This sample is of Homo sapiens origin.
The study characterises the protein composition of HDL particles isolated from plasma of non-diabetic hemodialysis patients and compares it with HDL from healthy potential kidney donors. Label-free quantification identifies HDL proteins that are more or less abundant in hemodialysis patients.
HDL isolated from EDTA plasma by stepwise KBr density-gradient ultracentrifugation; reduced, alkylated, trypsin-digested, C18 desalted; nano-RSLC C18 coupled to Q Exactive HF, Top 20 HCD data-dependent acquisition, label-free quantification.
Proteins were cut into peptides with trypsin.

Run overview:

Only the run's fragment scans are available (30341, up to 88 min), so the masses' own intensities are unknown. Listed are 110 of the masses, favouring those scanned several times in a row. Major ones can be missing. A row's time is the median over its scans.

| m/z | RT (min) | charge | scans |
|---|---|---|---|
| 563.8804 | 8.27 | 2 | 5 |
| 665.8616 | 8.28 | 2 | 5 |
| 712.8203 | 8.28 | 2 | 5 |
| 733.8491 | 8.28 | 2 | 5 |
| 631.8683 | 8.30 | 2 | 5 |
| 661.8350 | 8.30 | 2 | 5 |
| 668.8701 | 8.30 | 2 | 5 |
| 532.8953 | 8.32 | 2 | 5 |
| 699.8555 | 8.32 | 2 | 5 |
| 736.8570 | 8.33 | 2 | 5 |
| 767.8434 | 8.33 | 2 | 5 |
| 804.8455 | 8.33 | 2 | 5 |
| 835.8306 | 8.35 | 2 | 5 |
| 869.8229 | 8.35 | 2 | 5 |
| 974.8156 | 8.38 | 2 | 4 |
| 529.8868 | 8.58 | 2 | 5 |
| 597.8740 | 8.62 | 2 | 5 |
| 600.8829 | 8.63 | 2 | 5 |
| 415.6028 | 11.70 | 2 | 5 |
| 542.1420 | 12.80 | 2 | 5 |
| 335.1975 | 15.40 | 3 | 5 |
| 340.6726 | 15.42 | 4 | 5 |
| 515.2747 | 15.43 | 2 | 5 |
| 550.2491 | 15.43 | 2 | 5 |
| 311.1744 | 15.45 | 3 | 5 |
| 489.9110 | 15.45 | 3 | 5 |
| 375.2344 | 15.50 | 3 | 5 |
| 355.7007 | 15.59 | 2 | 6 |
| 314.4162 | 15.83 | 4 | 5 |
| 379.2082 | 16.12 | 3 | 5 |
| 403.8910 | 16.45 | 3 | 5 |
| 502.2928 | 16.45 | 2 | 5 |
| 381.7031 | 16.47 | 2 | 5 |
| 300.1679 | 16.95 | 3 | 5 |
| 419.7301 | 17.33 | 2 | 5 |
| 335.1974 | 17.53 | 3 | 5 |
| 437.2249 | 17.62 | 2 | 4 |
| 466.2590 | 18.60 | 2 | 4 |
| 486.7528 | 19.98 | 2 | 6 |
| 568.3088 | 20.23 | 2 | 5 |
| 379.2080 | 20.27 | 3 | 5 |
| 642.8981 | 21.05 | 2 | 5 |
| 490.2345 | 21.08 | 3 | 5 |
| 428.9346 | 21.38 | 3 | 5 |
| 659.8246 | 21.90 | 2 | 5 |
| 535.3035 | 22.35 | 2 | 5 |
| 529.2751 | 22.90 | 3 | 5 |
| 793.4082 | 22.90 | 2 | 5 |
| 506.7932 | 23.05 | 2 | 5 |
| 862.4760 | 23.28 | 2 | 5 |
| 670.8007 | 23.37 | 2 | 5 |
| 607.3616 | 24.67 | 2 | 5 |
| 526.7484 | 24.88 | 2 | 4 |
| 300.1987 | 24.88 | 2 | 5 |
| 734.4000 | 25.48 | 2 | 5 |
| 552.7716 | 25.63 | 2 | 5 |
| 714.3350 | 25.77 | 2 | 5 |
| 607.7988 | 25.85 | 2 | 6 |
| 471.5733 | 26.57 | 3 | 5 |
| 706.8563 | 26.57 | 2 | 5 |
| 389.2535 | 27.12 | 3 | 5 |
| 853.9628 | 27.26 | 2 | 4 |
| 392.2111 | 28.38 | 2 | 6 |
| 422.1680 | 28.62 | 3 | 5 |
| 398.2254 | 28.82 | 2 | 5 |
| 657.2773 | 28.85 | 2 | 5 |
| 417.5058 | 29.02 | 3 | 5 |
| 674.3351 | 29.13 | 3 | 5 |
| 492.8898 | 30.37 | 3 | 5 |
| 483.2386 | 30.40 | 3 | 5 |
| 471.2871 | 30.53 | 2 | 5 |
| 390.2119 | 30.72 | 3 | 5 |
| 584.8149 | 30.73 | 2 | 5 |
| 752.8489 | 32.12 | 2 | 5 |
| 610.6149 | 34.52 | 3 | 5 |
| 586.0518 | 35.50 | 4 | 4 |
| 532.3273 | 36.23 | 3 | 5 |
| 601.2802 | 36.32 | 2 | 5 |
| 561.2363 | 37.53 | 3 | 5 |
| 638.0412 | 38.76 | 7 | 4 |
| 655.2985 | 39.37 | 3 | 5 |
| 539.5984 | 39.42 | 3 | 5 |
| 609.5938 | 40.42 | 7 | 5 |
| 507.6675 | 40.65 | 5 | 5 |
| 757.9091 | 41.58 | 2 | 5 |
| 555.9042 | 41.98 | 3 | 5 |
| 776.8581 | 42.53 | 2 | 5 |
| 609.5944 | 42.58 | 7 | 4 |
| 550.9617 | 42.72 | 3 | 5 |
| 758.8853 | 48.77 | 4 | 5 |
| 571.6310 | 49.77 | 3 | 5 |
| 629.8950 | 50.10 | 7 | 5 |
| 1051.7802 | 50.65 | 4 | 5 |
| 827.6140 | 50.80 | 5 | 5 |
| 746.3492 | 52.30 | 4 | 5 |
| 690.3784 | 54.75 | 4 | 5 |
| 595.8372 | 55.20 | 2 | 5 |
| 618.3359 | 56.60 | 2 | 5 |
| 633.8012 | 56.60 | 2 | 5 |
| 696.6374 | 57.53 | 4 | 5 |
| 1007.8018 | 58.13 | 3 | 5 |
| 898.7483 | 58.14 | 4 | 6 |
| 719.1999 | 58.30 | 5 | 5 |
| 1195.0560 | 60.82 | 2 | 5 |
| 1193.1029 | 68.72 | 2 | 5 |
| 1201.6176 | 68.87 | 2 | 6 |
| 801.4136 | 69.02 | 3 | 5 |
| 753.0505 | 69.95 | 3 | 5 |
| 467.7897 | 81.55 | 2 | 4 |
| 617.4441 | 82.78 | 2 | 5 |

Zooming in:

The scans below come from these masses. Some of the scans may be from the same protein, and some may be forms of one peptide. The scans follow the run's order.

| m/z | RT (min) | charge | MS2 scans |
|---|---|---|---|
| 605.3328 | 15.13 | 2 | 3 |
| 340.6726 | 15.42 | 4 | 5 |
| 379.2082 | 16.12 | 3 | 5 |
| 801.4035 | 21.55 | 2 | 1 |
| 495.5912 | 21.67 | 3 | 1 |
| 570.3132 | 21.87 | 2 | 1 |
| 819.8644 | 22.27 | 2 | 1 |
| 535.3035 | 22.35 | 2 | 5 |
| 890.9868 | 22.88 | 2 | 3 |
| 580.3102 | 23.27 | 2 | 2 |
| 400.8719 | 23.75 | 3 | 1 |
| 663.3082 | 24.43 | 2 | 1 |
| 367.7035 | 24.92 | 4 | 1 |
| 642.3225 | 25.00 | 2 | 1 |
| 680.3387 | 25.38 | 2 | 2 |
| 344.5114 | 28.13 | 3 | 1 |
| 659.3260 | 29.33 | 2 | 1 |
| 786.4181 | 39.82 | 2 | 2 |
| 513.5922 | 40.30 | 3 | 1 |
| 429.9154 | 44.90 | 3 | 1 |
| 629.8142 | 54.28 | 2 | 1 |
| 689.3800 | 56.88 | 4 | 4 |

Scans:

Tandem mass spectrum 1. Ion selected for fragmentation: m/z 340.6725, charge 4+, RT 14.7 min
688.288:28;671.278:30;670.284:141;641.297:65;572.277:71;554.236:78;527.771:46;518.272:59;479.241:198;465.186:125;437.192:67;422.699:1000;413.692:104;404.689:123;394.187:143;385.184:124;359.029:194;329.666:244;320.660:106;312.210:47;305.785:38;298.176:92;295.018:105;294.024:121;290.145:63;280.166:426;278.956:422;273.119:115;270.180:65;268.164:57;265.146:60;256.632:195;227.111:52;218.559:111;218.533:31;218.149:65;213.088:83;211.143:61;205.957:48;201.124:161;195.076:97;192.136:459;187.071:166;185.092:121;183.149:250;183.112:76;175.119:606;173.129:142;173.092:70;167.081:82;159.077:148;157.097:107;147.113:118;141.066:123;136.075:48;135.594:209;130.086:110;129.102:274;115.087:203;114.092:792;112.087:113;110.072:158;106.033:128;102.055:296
Peaks accounted for: nothing assigned
Best candidate: no confident match

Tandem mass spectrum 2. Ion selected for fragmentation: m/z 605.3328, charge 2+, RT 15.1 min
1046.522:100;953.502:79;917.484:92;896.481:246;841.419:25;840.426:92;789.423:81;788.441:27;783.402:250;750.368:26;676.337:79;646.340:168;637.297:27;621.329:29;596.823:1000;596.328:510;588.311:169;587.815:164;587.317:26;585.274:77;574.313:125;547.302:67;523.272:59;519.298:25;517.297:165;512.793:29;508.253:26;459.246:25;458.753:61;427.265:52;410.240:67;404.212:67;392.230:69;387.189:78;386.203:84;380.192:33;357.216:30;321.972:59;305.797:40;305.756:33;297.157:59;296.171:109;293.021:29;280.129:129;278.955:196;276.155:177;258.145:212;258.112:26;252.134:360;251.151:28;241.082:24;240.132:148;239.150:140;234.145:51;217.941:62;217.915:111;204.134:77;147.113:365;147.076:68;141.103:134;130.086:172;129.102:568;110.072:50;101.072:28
Peaks accounted for: y1 at 147.113 | y2 at 276.155 | y3 at 404.212 | y4 at 517.297 | y5 at 646.340 | y6 at 783.402 | y7 at 896.481 | b3 at 427.265 | y1-H2O at 129.102 | y1-NH3 at 130.086 | y2-H2O at 258.145 | y3-H2O at 386.203 | y3-NH3 at 387.189 | b2-H2O at 296.171 | b2-NH3 at 297.157 | b3-NH3 at 410.240 | b4-NH3 at 547.302 | b5-NH3 at 676.337 | b6-H2O at 788.441 | b6-NH3 at 789.423 | b7-NH3 at 917.484 | b7-H2O 2+ at 458.753 | b7-NH3 2+ at 459.246 | b8-NH3 at 1046.522 | b8-H2O 2+ at 523.272 | a1 at 101.072 | precursor-H2O 2+ at 596.328 | precursor-NH3 2+ at 596.823 | internal LH at 251.151 | internal LHE at 380.192 | internal HELQ at 508.253 | imm. H at 110.072
Best candidate: QK[Carbamidomethyl]LHELQEK, 55%; alternatively [Carbamidomethyl]-QKLHELQEK, 20%

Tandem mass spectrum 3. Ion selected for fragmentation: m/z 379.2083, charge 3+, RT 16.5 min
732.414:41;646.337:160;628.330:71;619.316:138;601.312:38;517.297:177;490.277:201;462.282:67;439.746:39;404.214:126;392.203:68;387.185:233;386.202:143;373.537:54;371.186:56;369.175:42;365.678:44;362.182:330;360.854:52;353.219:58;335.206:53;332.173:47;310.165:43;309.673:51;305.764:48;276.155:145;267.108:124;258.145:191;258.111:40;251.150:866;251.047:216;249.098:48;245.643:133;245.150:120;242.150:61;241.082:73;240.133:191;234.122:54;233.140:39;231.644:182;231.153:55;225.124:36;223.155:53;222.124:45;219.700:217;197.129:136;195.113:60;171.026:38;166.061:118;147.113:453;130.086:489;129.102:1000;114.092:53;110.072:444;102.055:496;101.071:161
Peaks accounted for: y1 at 147.113 | y2 at 276.155 | y3 at 404.214 | y4 at 517.297 | y5 at 646.337 | y6 2+ at 392.203 | b2 at 240.133 | b3 at 353.219 | b4 at 490.277 | b4 2+ at 245.643 | b5 at 619.316 | b5 2+ at 310.165 | b6 at 732.414 | y1-H2O at 129.102 | y1-NH3 at 130.086 | y2-H2O at 258.145 | y3-H2O at 386.202 | y3-NH3 at 387.185 | y5-H2O at 628.330 | y7-H2O 2+ at 439.746 | b2-H2O at 222.124 | b3-H2O at 335.206 | b5-H2O at 601.312 | a4 at 462.282 | precursor-NH3 3+ at 373.537 | internal LH-CO at 223.155 | internal LQ at 242.150 | internal HE-H2O at 249.098 | internal LH at 251.150 | internal QE at 258.111 | internal HE at 267.108 | imm. Q at 101.071 | imm. E at 102.055 | imm. H at 110.072
Best candidate: [Gln->pyro-Glu]-QKLHELQEK, 99%

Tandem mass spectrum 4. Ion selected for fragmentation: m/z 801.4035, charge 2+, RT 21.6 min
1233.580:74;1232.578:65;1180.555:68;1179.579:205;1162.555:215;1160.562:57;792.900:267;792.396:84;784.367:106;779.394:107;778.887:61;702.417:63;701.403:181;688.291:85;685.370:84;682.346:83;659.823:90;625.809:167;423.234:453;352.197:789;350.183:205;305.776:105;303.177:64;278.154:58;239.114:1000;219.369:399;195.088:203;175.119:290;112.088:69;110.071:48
Peaks accounted for: y1 at 175.119 | y2 at 303.177 | y5 at 701.403 | y9 at 1179.579 | y10 2+ at 625.809 | y11 2+ at 682.346 | b2 at 239.114 | b3 at 352.197 | b4 at 423.234 | y9-NH3 at 1162.555 | y10-NH3 at 1233.580 | precursor-H2O 2+ at 792.396 | precursor-NH3 2+ at 792.900 | imm. H at 110.071 | imm. R-NH3 at 112.088
Best candidate: THLAP[Oxidation]YSDELRQR, 70%

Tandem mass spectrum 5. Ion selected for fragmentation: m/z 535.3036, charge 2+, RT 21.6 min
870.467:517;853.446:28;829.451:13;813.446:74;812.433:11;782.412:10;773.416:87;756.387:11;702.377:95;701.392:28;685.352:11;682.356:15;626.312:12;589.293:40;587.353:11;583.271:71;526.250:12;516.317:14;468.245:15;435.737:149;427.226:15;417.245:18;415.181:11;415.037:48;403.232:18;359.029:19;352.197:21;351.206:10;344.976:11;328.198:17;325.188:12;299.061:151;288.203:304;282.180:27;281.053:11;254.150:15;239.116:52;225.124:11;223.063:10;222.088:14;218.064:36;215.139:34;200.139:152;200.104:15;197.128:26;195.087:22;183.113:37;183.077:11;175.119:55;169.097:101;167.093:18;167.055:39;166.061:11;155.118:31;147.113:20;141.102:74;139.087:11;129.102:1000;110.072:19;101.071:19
Peaks accounted for: y1 at 175.119 | y2 at 288.203 | y3 at 403.232 | y4 at 589.293 | y5 at 702.377 | y6 at 773.416 | y7 at 870.467 | y7 2+ at 435.737 | b2 at 200.139 | y5-NH3 at 685.352 | y6-NH3 at 756.387 | y7-NH3 at 853.446 | y7-NH3 2+ at 427.226 | b2-NH3 at 183.113 | b4-NH3 at 351.206 | b6-H2O 2+ at 325.188 | internal PA-CO at 141.102 | internal PA at 169.097 | internal PAL at 282.180 | internal LE[Carbamidomethyl]D at 415.181 | internal PALE[Carbamidomethyl] at 468.245 | internal PALE[Carbamidomethyl]D at 583.271
Best candidate: AKPALE[Carbamidomethyl]DLR, 70%; alternatively AKPALED[Carbamidomethyl]LR, 5%

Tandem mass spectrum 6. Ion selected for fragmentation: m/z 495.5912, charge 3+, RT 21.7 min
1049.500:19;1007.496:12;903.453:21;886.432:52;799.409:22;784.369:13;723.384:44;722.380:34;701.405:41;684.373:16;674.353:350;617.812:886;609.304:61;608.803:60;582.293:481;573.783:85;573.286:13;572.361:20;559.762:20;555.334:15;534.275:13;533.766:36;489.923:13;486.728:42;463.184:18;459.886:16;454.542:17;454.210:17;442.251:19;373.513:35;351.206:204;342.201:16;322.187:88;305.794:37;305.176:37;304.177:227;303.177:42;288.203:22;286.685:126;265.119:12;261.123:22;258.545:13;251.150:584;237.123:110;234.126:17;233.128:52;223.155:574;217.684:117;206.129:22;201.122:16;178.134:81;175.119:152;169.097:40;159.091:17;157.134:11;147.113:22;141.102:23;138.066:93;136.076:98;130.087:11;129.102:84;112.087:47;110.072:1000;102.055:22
Peaks accounted for: y1 at 175.119 | y2 at 303.177 | y4 at 572.361 | y4 2+ at 286.685 | y5 at 701.405 | y5 2+ at 351.206 | y8 2+ at 533.766 | y10 2+ at 617.812 | y11 2+ at 674.353 | b2 at 251.150 | b3 at 322.187 | b7 at 784.369 | y3-NH3 at 442.251 | y4-NH3 at 555.334 | y5-NH3 at 684.373 | y5-H2O 2+ at 342.201 | y6-NH3 at 799.409 | y7-NH3 at 886.432 | y8-NH3 at 1049.500 | y9-H2O 2+ at 573.286 | y9-NH3 2+ at 573.783 | y10-H2O 2+ at 608.803 | y10-NH3 2+ at 609.304 | b3-H2O at 304.177 | a2 at 223.155 | internal AP-CO at 141.102 | internal AP at 169.097 | internal PY-CO at 233.128 | internal PY at 261.123 | internal PYSD at 463.184 | imm. E at 102.055 | imm. H at 110.072 | imm. R-NH3 at 112.087 | imm. Y at 136.076
Best candidate: HLAPYSDELRQR, 99%

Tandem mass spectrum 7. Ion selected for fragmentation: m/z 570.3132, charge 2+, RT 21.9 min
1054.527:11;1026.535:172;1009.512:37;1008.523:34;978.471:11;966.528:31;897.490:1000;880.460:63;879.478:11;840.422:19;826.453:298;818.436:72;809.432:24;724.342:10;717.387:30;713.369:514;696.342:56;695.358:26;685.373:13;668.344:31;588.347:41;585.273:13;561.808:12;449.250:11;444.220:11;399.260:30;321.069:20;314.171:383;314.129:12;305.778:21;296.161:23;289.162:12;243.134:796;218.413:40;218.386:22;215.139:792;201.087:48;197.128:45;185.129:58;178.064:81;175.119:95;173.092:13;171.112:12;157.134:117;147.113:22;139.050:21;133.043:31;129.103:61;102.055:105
Peaks accounted for: y1 at 175.119 | y6 at 585.273 | y7 at 713.369 | y8 at 826.453 | y9 at 897.490 | y9 2+ at 449.250 | y10 at 1026.535 | b2 at 243.134 | b3 at 314.171 | y7-H2O at 695.358 | y7-NH3 at 696.342 | y8-NH3 at 809.432 | y9-H2O at 879.478 | y9-NH3 at 880.460 | y10-H2O at 1008.523 | y10-NH3 at 1009.512 | b3-H2O at 296.161 | a2 at 215.139 | internal AL-CO at 157.134 | internal EA-CO at 173.092 | internal AL at 185.129 | internal EA at 201.087 | imm. E at 102.055
Best candidate: LEALKE[Dehydrated]NGGAR, 80%

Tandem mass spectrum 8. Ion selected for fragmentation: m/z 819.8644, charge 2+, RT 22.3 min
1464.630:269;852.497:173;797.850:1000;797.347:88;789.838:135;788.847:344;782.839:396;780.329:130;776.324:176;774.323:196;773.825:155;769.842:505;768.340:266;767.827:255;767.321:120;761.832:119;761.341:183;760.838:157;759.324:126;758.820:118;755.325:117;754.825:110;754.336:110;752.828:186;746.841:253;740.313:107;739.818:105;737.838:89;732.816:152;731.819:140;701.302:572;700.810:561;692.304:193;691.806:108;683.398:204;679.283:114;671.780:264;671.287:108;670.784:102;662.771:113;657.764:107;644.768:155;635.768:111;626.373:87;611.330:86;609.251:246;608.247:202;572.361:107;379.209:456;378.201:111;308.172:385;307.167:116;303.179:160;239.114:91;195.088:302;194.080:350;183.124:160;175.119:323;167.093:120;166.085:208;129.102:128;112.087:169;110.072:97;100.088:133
Peaks accounted for: nothing assigned
Best candidate: unassigned

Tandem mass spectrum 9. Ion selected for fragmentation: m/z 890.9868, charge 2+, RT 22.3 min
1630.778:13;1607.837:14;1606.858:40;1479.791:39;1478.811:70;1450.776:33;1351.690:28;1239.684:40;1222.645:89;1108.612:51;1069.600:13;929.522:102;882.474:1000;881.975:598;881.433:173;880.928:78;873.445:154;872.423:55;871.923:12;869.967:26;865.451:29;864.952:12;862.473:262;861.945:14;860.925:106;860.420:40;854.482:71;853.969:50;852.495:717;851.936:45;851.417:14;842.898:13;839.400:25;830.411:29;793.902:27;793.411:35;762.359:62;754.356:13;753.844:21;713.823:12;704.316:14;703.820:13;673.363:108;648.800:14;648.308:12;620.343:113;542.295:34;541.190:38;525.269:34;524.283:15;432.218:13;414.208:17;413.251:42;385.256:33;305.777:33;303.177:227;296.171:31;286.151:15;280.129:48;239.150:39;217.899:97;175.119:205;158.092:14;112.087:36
Peaks accounted for: y1 at 175.119 | y3 at 303.177 | y4 at 432.218 | y6 at 673.363 | y8 at 873.445 | y11 at 1239.684 | y11 2+ at 620.343 | b3 at 413.251 | b4 at 542.295 | b9 at 1108.612 | b12 at 1478.811 | b14 at 1606.858 | y3-NH3 at 286.151 | y4-H2O at 414.208 | y11-NH3 at 1222.645 | y12-NH3 at 1351.690 | y13-NH3 at 1450.776 | b2-H2O at 296.171 | b4-H2O at 524.283 | b4-NH3 at 525.269 | a1 at 158.092 | a3 at 385.256 | precursor-H2O 2+ at 881.975 | precursor-NH3 2+ at 882.474 | imm. R-NH3 at 112.087
Best candidate: [Carbamidomethyl]-QKVEPLRAELQEGAR, 50%; alternatively QK[Carbamidomethyl]VEPLRAELQEGAR, 25%

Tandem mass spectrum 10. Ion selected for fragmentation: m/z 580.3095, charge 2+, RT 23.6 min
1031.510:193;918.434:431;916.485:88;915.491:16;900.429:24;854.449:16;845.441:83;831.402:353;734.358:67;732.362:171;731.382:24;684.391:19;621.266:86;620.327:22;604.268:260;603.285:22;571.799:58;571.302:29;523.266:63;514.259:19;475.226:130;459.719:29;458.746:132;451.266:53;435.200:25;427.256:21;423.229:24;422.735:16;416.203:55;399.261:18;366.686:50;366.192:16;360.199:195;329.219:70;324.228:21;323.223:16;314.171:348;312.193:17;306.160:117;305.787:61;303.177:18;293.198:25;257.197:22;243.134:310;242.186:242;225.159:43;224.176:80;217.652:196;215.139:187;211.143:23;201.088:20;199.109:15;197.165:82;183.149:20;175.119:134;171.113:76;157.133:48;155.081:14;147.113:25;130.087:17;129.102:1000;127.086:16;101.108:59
Peaks accounted for: y1 at 175.119 | y2 at 306.160 | y3 at 435.200 | y5 at 621.266 | y6 at 734.358 | y7 at 831.402 | y7 2+ at 416.203 | y8 at 918.434 | y8 2+ at 459.719 | y9 at 1031.510 | b2 at 242.186 | b3 at 329.219 | b8 at 854.449 | y8-H2O at 900.429 | b2-H2O at 224.176 | b2-NH3 at 225.159 | b3-NH3 at 312.193 | a1 at 101.108 | precursor-H2O 2+ at 571.302 | precursor-NH3 2+ at 571.799
Best candidate: KLSPLGEEMR, 99%

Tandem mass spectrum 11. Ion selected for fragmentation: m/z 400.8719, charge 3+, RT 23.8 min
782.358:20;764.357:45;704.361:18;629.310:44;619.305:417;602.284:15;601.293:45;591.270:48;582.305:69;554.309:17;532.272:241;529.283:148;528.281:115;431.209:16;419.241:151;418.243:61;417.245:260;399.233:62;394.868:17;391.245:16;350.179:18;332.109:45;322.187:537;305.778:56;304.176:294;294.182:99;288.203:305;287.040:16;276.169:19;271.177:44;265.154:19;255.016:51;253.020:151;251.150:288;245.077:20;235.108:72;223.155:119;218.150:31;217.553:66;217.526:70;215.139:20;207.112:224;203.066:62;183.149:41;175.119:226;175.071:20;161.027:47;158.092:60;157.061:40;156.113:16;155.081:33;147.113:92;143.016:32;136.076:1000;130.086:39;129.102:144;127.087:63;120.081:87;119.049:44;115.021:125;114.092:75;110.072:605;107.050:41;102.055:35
Relative to scan 6, the neutral mass is about 284.16 Da lighter. The peaks in common include that scan's b2, b3 and y1. Shifted by that mass: scan 6's y4 to 288.203 (y2 here), y5 to 417.245 (y3 here).
Peaks accounted for: y1 at 175.119 | y2 at 288.203 | y3 at 417.245 | y4 at 532.272 | y5 at 619.305 | b2 at 251.150 | b3 at 322.187 | b4 at 419.241 | b5 at 582.305 | y1-NH3 at 158.092 | y2-NH3 at 271.177 | y3-H2O at 399.233 | y5-H2O at 601.293 | y5-NH3 at 602.284 | y6-H2O at 764.357 | y7-H2O 2+ at 431.209 | b3-H2O at 304.176 | a2 at 223.155 | a4 at 391.245 | a5 at 554.309 | precursor-H2O 3+ at 394.868 | internal SD-CO at 175.071 | internal SD at 203.066 | internal DE at 245.077 | internal SDE at 332.109 | imm. E at 102.055 | imm. H at 110.072 | imm. Y at 136.076
Best candidate: HLAPYSDELR, 99%

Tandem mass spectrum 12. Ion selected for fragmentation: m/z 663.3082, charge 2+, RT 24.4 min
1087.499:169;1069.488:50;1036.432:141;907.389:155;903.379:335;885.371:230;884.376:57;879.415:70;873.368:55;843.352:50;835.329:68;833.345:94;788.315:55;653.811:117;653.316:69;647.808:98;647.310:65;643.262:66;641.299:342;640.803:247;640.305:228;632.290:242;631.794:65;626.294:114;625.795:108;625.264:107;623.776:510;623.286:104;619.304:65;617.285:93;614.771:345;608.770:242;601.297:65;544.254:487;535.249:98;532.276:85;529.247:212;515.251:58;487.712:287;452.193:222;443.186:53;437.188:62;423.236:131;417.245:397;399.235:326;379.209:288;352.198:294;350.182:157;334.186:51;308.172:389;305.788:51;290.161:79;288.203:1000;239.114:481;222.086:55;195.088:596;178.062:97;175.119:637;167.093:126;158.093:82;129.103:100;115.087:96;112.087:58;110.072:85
Against scan 11, the neutral mass is about 125.01 Da heavier. Recurring here: scan 11's y1, y2 and y3.
Peaks accounted for: y1 at 175.119 | y2 at 288.203 | y3 at 417.245 | y5 at 643.262 | y7 at 903.379 | y7 2+ at 452.193 | y8 2+ at 487.712 | y9 at 1087.499 | y9 2+ at 544.254 | b2 at 239.114 | b3 at 352.198 | b4 at 423.236 | y1-NH3 at 158.093 | y3-H2O at 399.235 | y6-H2O at 788.315 | y7-H2O at 885.371 | y7-H2O 2+ at 443.186 | y9-H2O at 1069.488 | y9-H2O 2+ at 535.249 | b3-H2O at 334.186 | imm. H at 110.072 | imm. R-NH3 at 112.087
Best candidate: THLAPYSDELR with an aluminium ion in place of three protons (+23.958 Da); the site is not settled, 90%

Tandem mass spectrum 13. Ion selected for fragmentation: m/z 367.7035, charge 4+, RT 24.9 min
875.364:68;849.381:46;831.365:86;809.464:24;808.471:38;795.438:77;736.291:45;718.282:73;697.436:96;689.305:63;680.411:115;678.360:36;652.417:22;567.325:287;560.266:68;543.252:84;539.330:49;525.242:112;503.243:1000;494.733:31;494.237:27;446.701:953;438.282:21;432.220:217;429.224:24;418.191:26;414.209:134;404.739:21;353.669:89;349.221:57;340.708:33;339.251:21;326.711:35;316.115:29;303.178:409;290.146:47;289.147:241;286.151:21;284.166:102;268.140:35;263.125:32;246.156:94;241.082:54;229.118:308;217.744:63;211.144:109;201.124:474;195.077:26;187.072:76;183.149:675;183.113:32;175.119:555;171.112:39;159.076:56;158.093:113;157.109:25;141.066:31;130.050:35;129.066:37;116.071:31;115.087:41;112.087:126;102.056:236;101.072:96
Peaks accounted for: y1 at 175.119 | y2 at 246.156 | y3 at 303.178 | y4 at 432.220 | b2 at 229.118 | b7 at 795.438 | y1-H2O at 157.109 | y1-NH3 at 158.093 | y3-NH3 at 286.151 | y4-H2O at 414.209 | y5-NH3 at 543.252 | a2 at 201.124 | internal PLRA at 438.282 | internal PLRAE at 567.325 | internal PLRAEL at 680.411 | imm. Q at 101.072 | imm. E at 102.056 | imm. R-NH3 at 112.087
Best candidate: VEPLRAELQEGAR, 99%

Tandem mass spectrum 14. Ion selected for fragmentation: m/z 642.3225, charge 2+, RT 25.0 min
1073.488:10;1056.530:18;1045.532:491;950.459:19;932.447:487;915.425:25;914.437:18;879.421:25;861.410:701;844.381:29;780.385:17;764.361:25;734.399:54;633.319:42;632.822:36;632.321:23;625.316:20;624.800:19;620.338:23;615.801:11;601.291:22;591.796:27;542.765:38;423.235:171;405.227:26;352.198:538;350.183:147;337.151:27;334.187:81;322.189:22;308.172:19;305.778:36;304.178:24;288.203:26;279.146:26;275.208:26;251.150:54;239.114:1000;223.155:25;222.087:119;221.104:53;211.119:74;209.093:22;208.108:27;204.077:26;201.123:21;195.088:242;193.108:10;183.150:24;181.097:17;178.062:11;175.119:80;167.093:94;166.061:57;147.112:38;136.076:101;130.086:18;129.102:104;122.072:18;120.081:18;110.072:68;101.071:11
Peaks accounted for: y1 at 175.119 | y2 at 288.203 | y5 at 601.291 | y6 at 764.361 | y7 at 861.410 | y8 at 932.447 | y9 at 1045.532 | y10 2+ at 591.796 | b2 at 239.114 | b3 at 352.198 | b4 at 423.235 | y7-NH3 at 844.381 | y8-H2O at 914.437 | y8-NH3 at 915.425 | b2-H2O at 221.104 | b3-H2O at 334.187 | b4-H2O at 405.227 | a2 at 211.119 | precursor-H2O 2+ at 633.319 | internal HL-CO at 223.155 | internal HL at 251.150 | internal HLA at 322.189 | imm. H at 110.072 | imm. Y at 136.076
Best candidate: THLAPYSD[Dehydrated]ELR, 45%; alternatively THLAPYSDE[Dehydrated]LR, 25%; alternatively THLAPYS[Dehydrated]DELR, 15%

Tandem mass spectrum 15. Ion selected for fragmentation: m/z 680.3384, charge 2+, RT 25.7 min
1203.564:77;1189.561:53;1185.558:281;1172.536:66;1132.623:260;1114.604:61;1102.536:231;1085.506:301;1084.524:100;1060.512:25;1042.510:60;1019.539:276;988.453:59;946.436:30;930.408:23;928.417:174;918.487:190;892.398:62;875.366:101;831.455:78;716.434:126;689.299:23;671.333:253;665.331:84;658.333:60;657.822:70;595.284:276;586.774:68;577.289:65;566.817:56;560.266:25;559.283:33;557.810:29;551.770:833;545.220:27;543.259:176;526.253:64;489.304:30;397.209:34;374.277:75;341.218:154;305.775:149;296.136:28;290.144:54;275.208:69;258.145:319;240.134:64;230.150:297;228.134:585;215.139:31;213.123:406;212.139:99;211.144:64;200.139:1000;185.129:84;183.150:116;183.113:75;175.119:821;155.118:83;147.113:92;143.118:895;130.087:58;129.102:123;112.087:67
Peaks accounted for: y1 at 175.119 | y2 at 290.144 | y4 at 577.289 | y7 at 892.398 | y9 at 1102.536 | y9 2+ at 551.770 | y10 at 1189.561 | y10 2+ at 595.284 | b2 at 258.145 | b10 at 1185.558 | y4-H2O at 559.283 | y4-NH3 at 560.266 | y5-NH3 at 689.299 | y7-NH3 at 875.366 | y8-NH3 at 988.453 | y9-H2O at 1084.524 | y9-NH3 at 1085.506 | y9-NH3 2+ at 543.259 | y10-NH3 at 1172.536 | y10-NH3 2+ at 586.774 | b2-H2O at 240.134 | a1 at 143.118 | a2 at 230.150 | precursor-H2O 2+ at 671.333 | internal PL-CO at 183.150 | internal PL at 211.144 | internal PLGE at 397.209 | internal PLGEE at 526.253 | imm. R-NH3 at 112.087
Best candidate: [Carbamidomethyl]-LSPLGEEMRDR, 85%

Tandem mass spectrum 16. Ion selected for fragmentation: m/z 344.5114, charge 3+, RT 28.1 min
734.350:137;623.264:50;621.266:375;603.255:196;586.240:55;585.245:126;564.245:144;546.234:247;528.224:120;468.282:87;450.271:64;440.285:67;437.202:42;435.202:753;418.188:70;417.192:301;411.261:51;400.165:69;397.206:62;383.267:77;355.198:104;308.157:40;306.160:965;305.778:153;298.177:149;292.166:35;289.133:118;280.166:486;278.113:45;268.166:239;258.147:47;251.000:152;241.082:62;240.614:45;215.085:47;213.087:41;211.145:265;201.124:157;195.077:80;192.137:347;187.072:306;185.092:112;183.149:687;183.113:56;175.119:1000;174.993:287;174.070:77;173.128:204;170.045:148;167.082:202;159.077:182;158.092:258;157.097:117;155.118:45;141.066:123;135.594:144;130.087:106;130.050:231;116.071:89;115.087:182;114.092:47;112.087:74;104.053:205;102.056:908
Compared with scan 10, this peptide measures about 128.09 Da lighter. Recurring here: scan 10's y1, y2, y3, y5 and y6. Moved by the same mass: scan 10's b3 to 201.124 (b2 here).
Peaks accounted for: y1 at 175.119 | y2 at 306.160 | y3 at 435.202 | y4 at 564.245 | y5 at 621.266 | y6 at 734.350 | b2 at 201.124 | b3 at 298.177 | b4 at 411.261 | b5 at 468.282 | y1-NH3 at 158.092 | y2-NH3 at 289.133 | y3-H2O at 417.192 | y4-H2O at 546.234 | y5-H2O at 603.255 | b2-H2O at 183.113 | b3-H2O at 280.166 | b5-H2O at 450.271 | a2 at 173.128 | a4 at 383.267 | a5 at 440.285 | internal SP-CO at 157.097 | internal GE-CO at 159.077 | internal SP-H2O at 167.082 | internal PL-CO at 183.149 | internal SP at 185.092 | internal GE at 187.072 | internal PL at 211.145 | internal PLG at 268.166 | internal SPLG at 355.198 | internal PLGE at 397.206 | imm. E at 102.056 | imm. M at 104.053 | imm. R-NH3 at 112.087
Best candidate: LSPLGEEMR, 99%

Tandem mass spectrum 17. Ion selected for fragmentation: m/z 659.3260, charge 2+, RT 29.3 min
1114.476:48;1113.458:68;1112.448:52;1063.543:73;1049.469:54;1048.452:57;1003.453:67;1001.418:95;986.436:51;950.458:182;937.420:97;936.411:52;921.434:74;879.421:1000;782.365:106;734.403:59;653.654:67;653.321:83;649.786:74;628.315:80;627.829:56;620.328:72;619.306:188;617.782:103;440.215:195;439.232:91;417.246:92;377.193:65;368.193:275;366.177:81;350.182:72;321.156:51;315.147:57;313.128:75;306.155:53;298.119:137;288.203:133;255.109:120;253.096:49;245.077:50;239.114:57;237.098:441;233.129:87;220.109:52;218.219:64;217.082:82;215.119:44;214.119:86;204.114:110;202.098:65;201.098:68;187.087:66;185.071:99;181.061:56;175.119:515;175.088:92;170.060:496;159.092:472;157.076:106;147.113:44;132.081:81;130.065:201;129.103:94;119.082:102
Compared with scan 12, the neutral mass is about 7.96 Da lighter. Shared peaks include that scan's y1, y2 and y3.
Peaks accounted for: y1 at 175.119 | y2 at 288.203 | y3 at 417.246 | y5 at 619.306 | y6 at 782.365 | y7 at 879.421 | y7 2+ at 440.215 | y8 at 950.458 | y9 at 1063.543 | b2 at 255.109 | b3 at 368.193 | b4 at 439.232 | b2-H2O at 237.098 | internal DE-CO at 217.082 | internal DE at 245.077
Best candidate: TH[Oxidation]LAPYSDELR, 75%

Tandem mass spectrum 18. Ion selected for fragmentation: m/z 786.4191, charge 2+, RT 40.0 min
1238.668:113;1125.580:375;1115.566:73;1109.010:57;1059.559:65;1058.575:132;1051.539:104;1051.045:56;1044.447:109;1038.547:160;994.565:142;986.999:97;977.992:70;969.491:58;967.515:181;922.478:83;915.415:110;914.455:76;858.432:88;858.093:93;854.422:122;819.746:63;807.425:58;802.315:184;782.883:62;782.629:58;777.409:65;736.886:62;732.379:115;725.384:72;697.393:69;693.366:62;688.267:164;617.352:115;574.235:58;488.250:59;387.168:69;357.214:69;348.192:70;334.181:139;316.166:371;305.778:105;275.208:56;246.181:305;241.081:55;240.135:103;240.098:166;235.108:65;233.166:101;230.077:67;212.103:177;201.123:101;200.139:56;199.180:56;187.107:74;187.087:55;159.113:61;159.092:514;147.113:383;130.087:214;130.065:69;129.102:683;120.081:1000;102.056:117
Peaks accounted for: y1 at 147.113 | y2 at 275.208 | y5 at 725.384 | y6 at 854.422 | y7 at 967.515 | y8 at 1038.547 | y9 at 1125.580 | y10 at 1238.668 | y11 2+ at 693.366 | y12 2+ at 736.886 | b2 at 187.107 | b3 at 334.181 | y1-H2O at 129.102 | y1-NH3 at 130.087 | b3-H2O at 316.166 | a2 at 159.113 | precursor-H2O 2+ at 777.409 | internal SFL at 348.192 | imm. E at 102.056 | imm. F at 120.081
Best candidate: VSFLSALEE[Carbamidomethyl]YTKK, 65%

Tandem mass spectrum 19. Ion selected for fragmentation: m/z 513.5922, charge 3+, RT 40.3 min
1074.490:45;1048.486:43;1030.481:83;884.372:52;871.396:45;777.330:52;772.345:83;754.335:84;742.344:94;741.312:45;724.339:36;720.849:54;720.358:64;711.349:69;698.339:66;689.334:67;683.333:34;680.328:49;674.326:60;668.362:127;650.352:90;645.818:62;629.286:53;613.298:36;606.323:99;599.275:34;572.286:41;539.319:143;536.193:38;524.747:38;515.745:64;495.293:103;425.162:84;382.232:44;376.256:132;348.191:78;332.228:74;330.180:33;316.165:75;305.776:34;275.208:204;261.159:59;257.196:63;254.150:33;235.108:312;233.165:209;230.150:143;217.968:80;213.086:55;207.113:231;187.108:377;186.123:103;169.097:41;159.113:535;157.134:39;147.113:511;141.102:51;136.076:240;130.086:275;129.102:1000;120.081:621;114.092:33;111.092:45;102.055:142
Peaks accounted for: y1 at 147.113 | y2 at 275.208 | y3 at 376.256 | y4 at 539.319 | y5 at 668.362 | y12 2+ at 720.358 | b2 at 187.108 | y1-H2O at 129.102 | y1-NH3 at 130.086 | y2-H2O at 257.196 | y4-H2O 2+ at 261.159 | y5-H2O at 650.352 | y12-H2O 2+ at 711.349 | b2-H2O at 169.097 | b3-H2O at 316.165 | a2 at 159.113 | internal SF-CO at 207.113 | internal TK at 230.150 | internal SF at 235.108 | internal SFL-H2O at 330.180 | internal SFL at 348.191 | internal SALE[Cation:Al] at 425.162 | imm. E at 102.055 | imm. F at 120.081 | imm. Y at 136.076
Best candidate: VSFLSALEEYTKK plus an aluminium ion in place of three protons (+23.958 Da), site not determined, 90%

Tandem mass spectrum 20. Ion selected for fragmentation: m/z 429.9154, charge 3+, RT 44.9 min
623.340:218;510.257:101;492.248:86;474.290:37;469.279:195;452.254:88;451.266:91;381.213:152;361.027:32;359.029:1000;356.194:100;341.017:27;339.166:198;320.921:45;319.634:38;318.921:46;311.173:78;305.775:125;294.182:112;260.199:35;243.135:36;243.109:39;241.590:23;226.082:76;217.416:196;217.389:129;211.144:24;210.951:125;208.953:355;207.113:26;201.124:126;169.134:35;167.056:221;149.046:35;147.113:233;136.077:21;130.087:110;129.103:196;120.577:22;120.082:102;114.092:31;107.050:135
Peaks accounted for: y1 at 147.113 | y2 at 294.182 | y3 at 381.213 | y4 at 510.257 | y5 at 623.340 | b2 at 243.109 | b3 at 356.194 | b4 at 469.279 | y1-H2O at 129.103 | y1-NH3 at 130.087 | y4-H2O at 492.248 | b2-NH3 at 226.082 | b3-NH3 at 339.166 | b4-H2O at 451.266 | b4-NH3 at 452.254 | imm. F at 120.082
Best candidate: [Carbamidomethyl]-QGLLPVLESFK, 55%

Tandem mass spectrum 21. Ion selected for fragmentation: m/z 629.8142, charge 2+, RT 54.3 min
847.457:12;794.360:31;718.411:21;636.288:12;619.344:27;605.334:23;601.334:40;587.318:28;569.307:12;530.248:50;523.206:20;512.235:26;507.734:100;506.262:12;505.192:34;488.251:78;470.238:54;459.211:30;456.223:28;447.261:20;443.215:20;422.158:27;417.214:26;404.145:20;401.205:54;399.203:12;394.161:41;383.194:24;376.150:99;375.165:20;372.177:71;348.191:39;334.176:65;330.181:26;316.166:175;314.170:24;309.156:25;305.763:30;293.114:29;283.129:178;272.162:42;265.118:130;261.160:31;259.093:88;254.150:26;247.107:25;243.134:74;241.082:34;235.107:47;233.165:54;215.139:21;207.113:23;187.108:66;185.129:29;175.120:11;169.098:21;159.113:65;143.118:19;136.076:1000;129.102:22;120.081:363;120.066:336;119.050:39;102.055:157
Peaks accounted for: y1 at 120.066 | y2 at 283.129 | b2 at 187.108 | b3 at 334.176 | b4 at 447.261 | b6 at 605.334 | b7 at 718.411 | b8 at 847.457 | y1-H2O at 102.055 | y2-H2O at 265.118 | y3-H2O at 394.161 | y4-H2O at 523.206 | y5-H2O at 636.288 | y7-H2O at 794.360 | b2-H2O at 169.098 | b3-H2O at 316.166 | b6-H2O at 587.318 | a2 at 159.113 | internal AL at 185.129 | internal SF-CO at 207.113 | internal LE-CO at 215.139 | internal FL-CO at 233.165 | internal SF at 235.107 | internal EE-H2O at 241.082 | internal LE at 243.134 | internal LSA-H2O at 254.150 | internal EE at 259.093 | internal FL at 261.160 | internal LSA at 272.162 | internal EY at 293.114 | internal ALE at 314.170 | internal SFL-H2O at 330.181 | internal SFL at 348.191 | internal LEE at 372.177 | internal SALE at 401.205 | internal EEY-H2O at 404.145 | internal EEY at 422.158 | internal ALEE at 443.215 | imm. F at 120.081 | imm. Y at 136.076
Best candidate: VSFLSALEEYT, 99%

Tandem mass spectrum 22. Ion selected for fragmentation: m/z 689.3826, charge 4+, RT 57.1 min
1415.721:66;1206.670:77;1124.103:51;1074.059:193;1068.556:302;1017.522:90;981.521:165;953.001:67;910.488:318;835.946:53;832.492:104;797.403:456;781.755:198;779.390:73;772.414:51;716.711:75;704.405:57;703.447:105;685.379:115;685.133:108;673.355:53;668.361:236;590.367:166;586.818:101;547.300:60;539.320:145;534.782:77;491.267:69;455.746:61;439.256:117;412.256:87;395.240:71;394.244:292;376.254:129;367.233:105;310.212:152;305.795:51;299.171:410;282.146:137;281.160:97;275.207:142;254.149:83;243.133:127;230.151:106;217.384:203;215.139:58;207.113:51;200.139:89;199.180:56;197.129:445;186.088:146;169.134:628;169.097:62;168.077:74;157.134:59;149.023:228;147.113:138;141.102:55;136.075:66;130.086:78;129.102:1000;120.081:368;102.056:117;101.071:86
Peaks accounted for: y1 at 147.113 | y2 at 275.207 | y3 at 376.254 | y4 at 539.320 | y5 at 668.361 | y6 at 797.403 | y7 at 910.488 | y7 2+ at 455.746 | y8 at 981.521 | y8 2+ at 491.267 | y9 at 1068.556 | y9 2+ at 534.782 | y14 2+ at 835.946 | y16 2+ at 953.001 | y17 2+ at 1017.522 | y18 2+ at 1074.059 | y20 3+ at 781.755 | b2 at 186.088 | b3 at 299.171 | b4 at 412.256 | y1-H2O at 129.102 | y1-NH3 at 130.086 | y6-H2O at 779.390 | b2-H2O at 168.077 | b3-H2O at 281.160 | b3-NH3 at 282.146 | b4-H2O at 394.244 | b6-H2O at 590.367 | b7-H2O at 703.447 | b8-H2O at 832.492 | a1 at 101.071 | internal PV-CO at 169.134 | internal PV at 197.129 | internal LE-CO at 215.139 | internal TK at 230.151 | internal LE at 243.133 | internal LPV at 310.212 | internal PVLE at 439.256 | internal PVLESF at 673.355 | imm. E at 102.056 | imm. F at 120.081 | imm. Y at 136.075
Best candidate: QGLLPVLESFKVS[Formyl]FLSALEEYTKK, 40%; alternatively QGLLPVLES[Formyl]FKVSFLSALEEYTKK, 25%; alternatively QGLLPVLESFK[Formyl]VSFLSALEEYTKK, 20%

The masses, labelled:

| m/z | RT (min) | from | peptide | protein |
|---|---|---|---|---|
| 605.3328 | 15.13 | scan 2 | QK[Carbamidomethyl]LHELQEK (uncertain) | APOA1, if the peptide is right |
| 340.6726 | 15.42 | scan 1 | unassigned | - |
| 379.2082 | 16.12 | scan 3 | [Gln->pyro-Glu]-QKLHELQEK | APOA1 |
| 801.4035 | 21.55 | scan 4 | THLAP[Oxidation]YSDELRQR (uncertain) | APOA1, if the peptide is right |
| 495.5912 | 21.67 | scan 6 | HLAPYSDELRQR | APOA1 |
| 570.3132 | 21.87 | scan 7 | LEALKE[Dehydrated]NGGAR (uncertain) | APOA1, if the peptide is right |
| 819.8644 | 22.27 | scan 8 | unassigned | - |
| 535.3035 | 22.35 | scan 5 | AKPALE[Carbamidomethyl]DLR (uncertain) | APOA1, if the peptide is right |
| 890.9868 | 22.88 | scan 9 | [Carbamidomethyl]-QKVEPLRAELQEGAR (only a guess) | APOA1, if the peptide is right |
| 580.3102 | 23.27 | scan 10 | KLSPLGEEMR | APOA1 |
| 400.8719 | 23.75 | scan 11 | HLAPYSDELR | APOA1 |
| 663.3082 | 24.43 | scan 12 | THLAPYSDELR, carrying an aluminium ion in place of three protons (+23.958 Da) at an undetermined site | APOA1 |
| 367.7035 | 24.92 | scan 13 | VEPLRAELQEGAR | APOA1 |
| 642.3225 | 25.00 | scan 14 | THLAPYSD[Dehydrated]ELR (site uncertain) | APOA1 |
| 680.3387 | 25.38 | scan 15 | [Carbamidomethyl]-LSPLGEEMRDR | APOA1 |
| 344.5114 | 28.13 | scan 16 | LSPLGEEMR | APOA1 |
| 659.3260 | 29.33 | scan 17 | TH[Oxidation]LAPYSDELR (uncertain) | APOA1, if the peptide is right |
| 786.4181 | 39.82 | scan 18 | VSFLSALEE[Carbamidomethyl]YTKK (uncertain) | APOA1, if the peptide is right |
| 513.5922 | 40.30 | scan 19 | VSFLSALEEYTKK, carrying an aluminium ion in place of three protons (+23.958 Da) at an undetermined site | APOA1 |
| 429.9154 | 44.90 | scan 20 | [Carbamidomethyl]-QGLLPVLESFK (uncertain) | APOA1, if the peptide is right |
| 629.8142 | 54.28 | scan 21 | VSFLSALEEYT | APOA1 |
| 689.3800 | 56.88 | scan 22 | QGLLPVLESFKVS[Formyl]FLSALEEYTKK (site uncertain) | APOA1 |

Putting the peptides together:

- Scans 3, 6, 10, 11, 12, 13, 14, 15, 16, 19, 21 and 22: 11 peptides of Apolipoprotein A-I (APOA1, P02647). These scans cover residues 143-175, 185-197 and 240-263 of its 267 residues. Scans 2, 4, 5, 7, 9, 17, 18 and 20 may belong here too.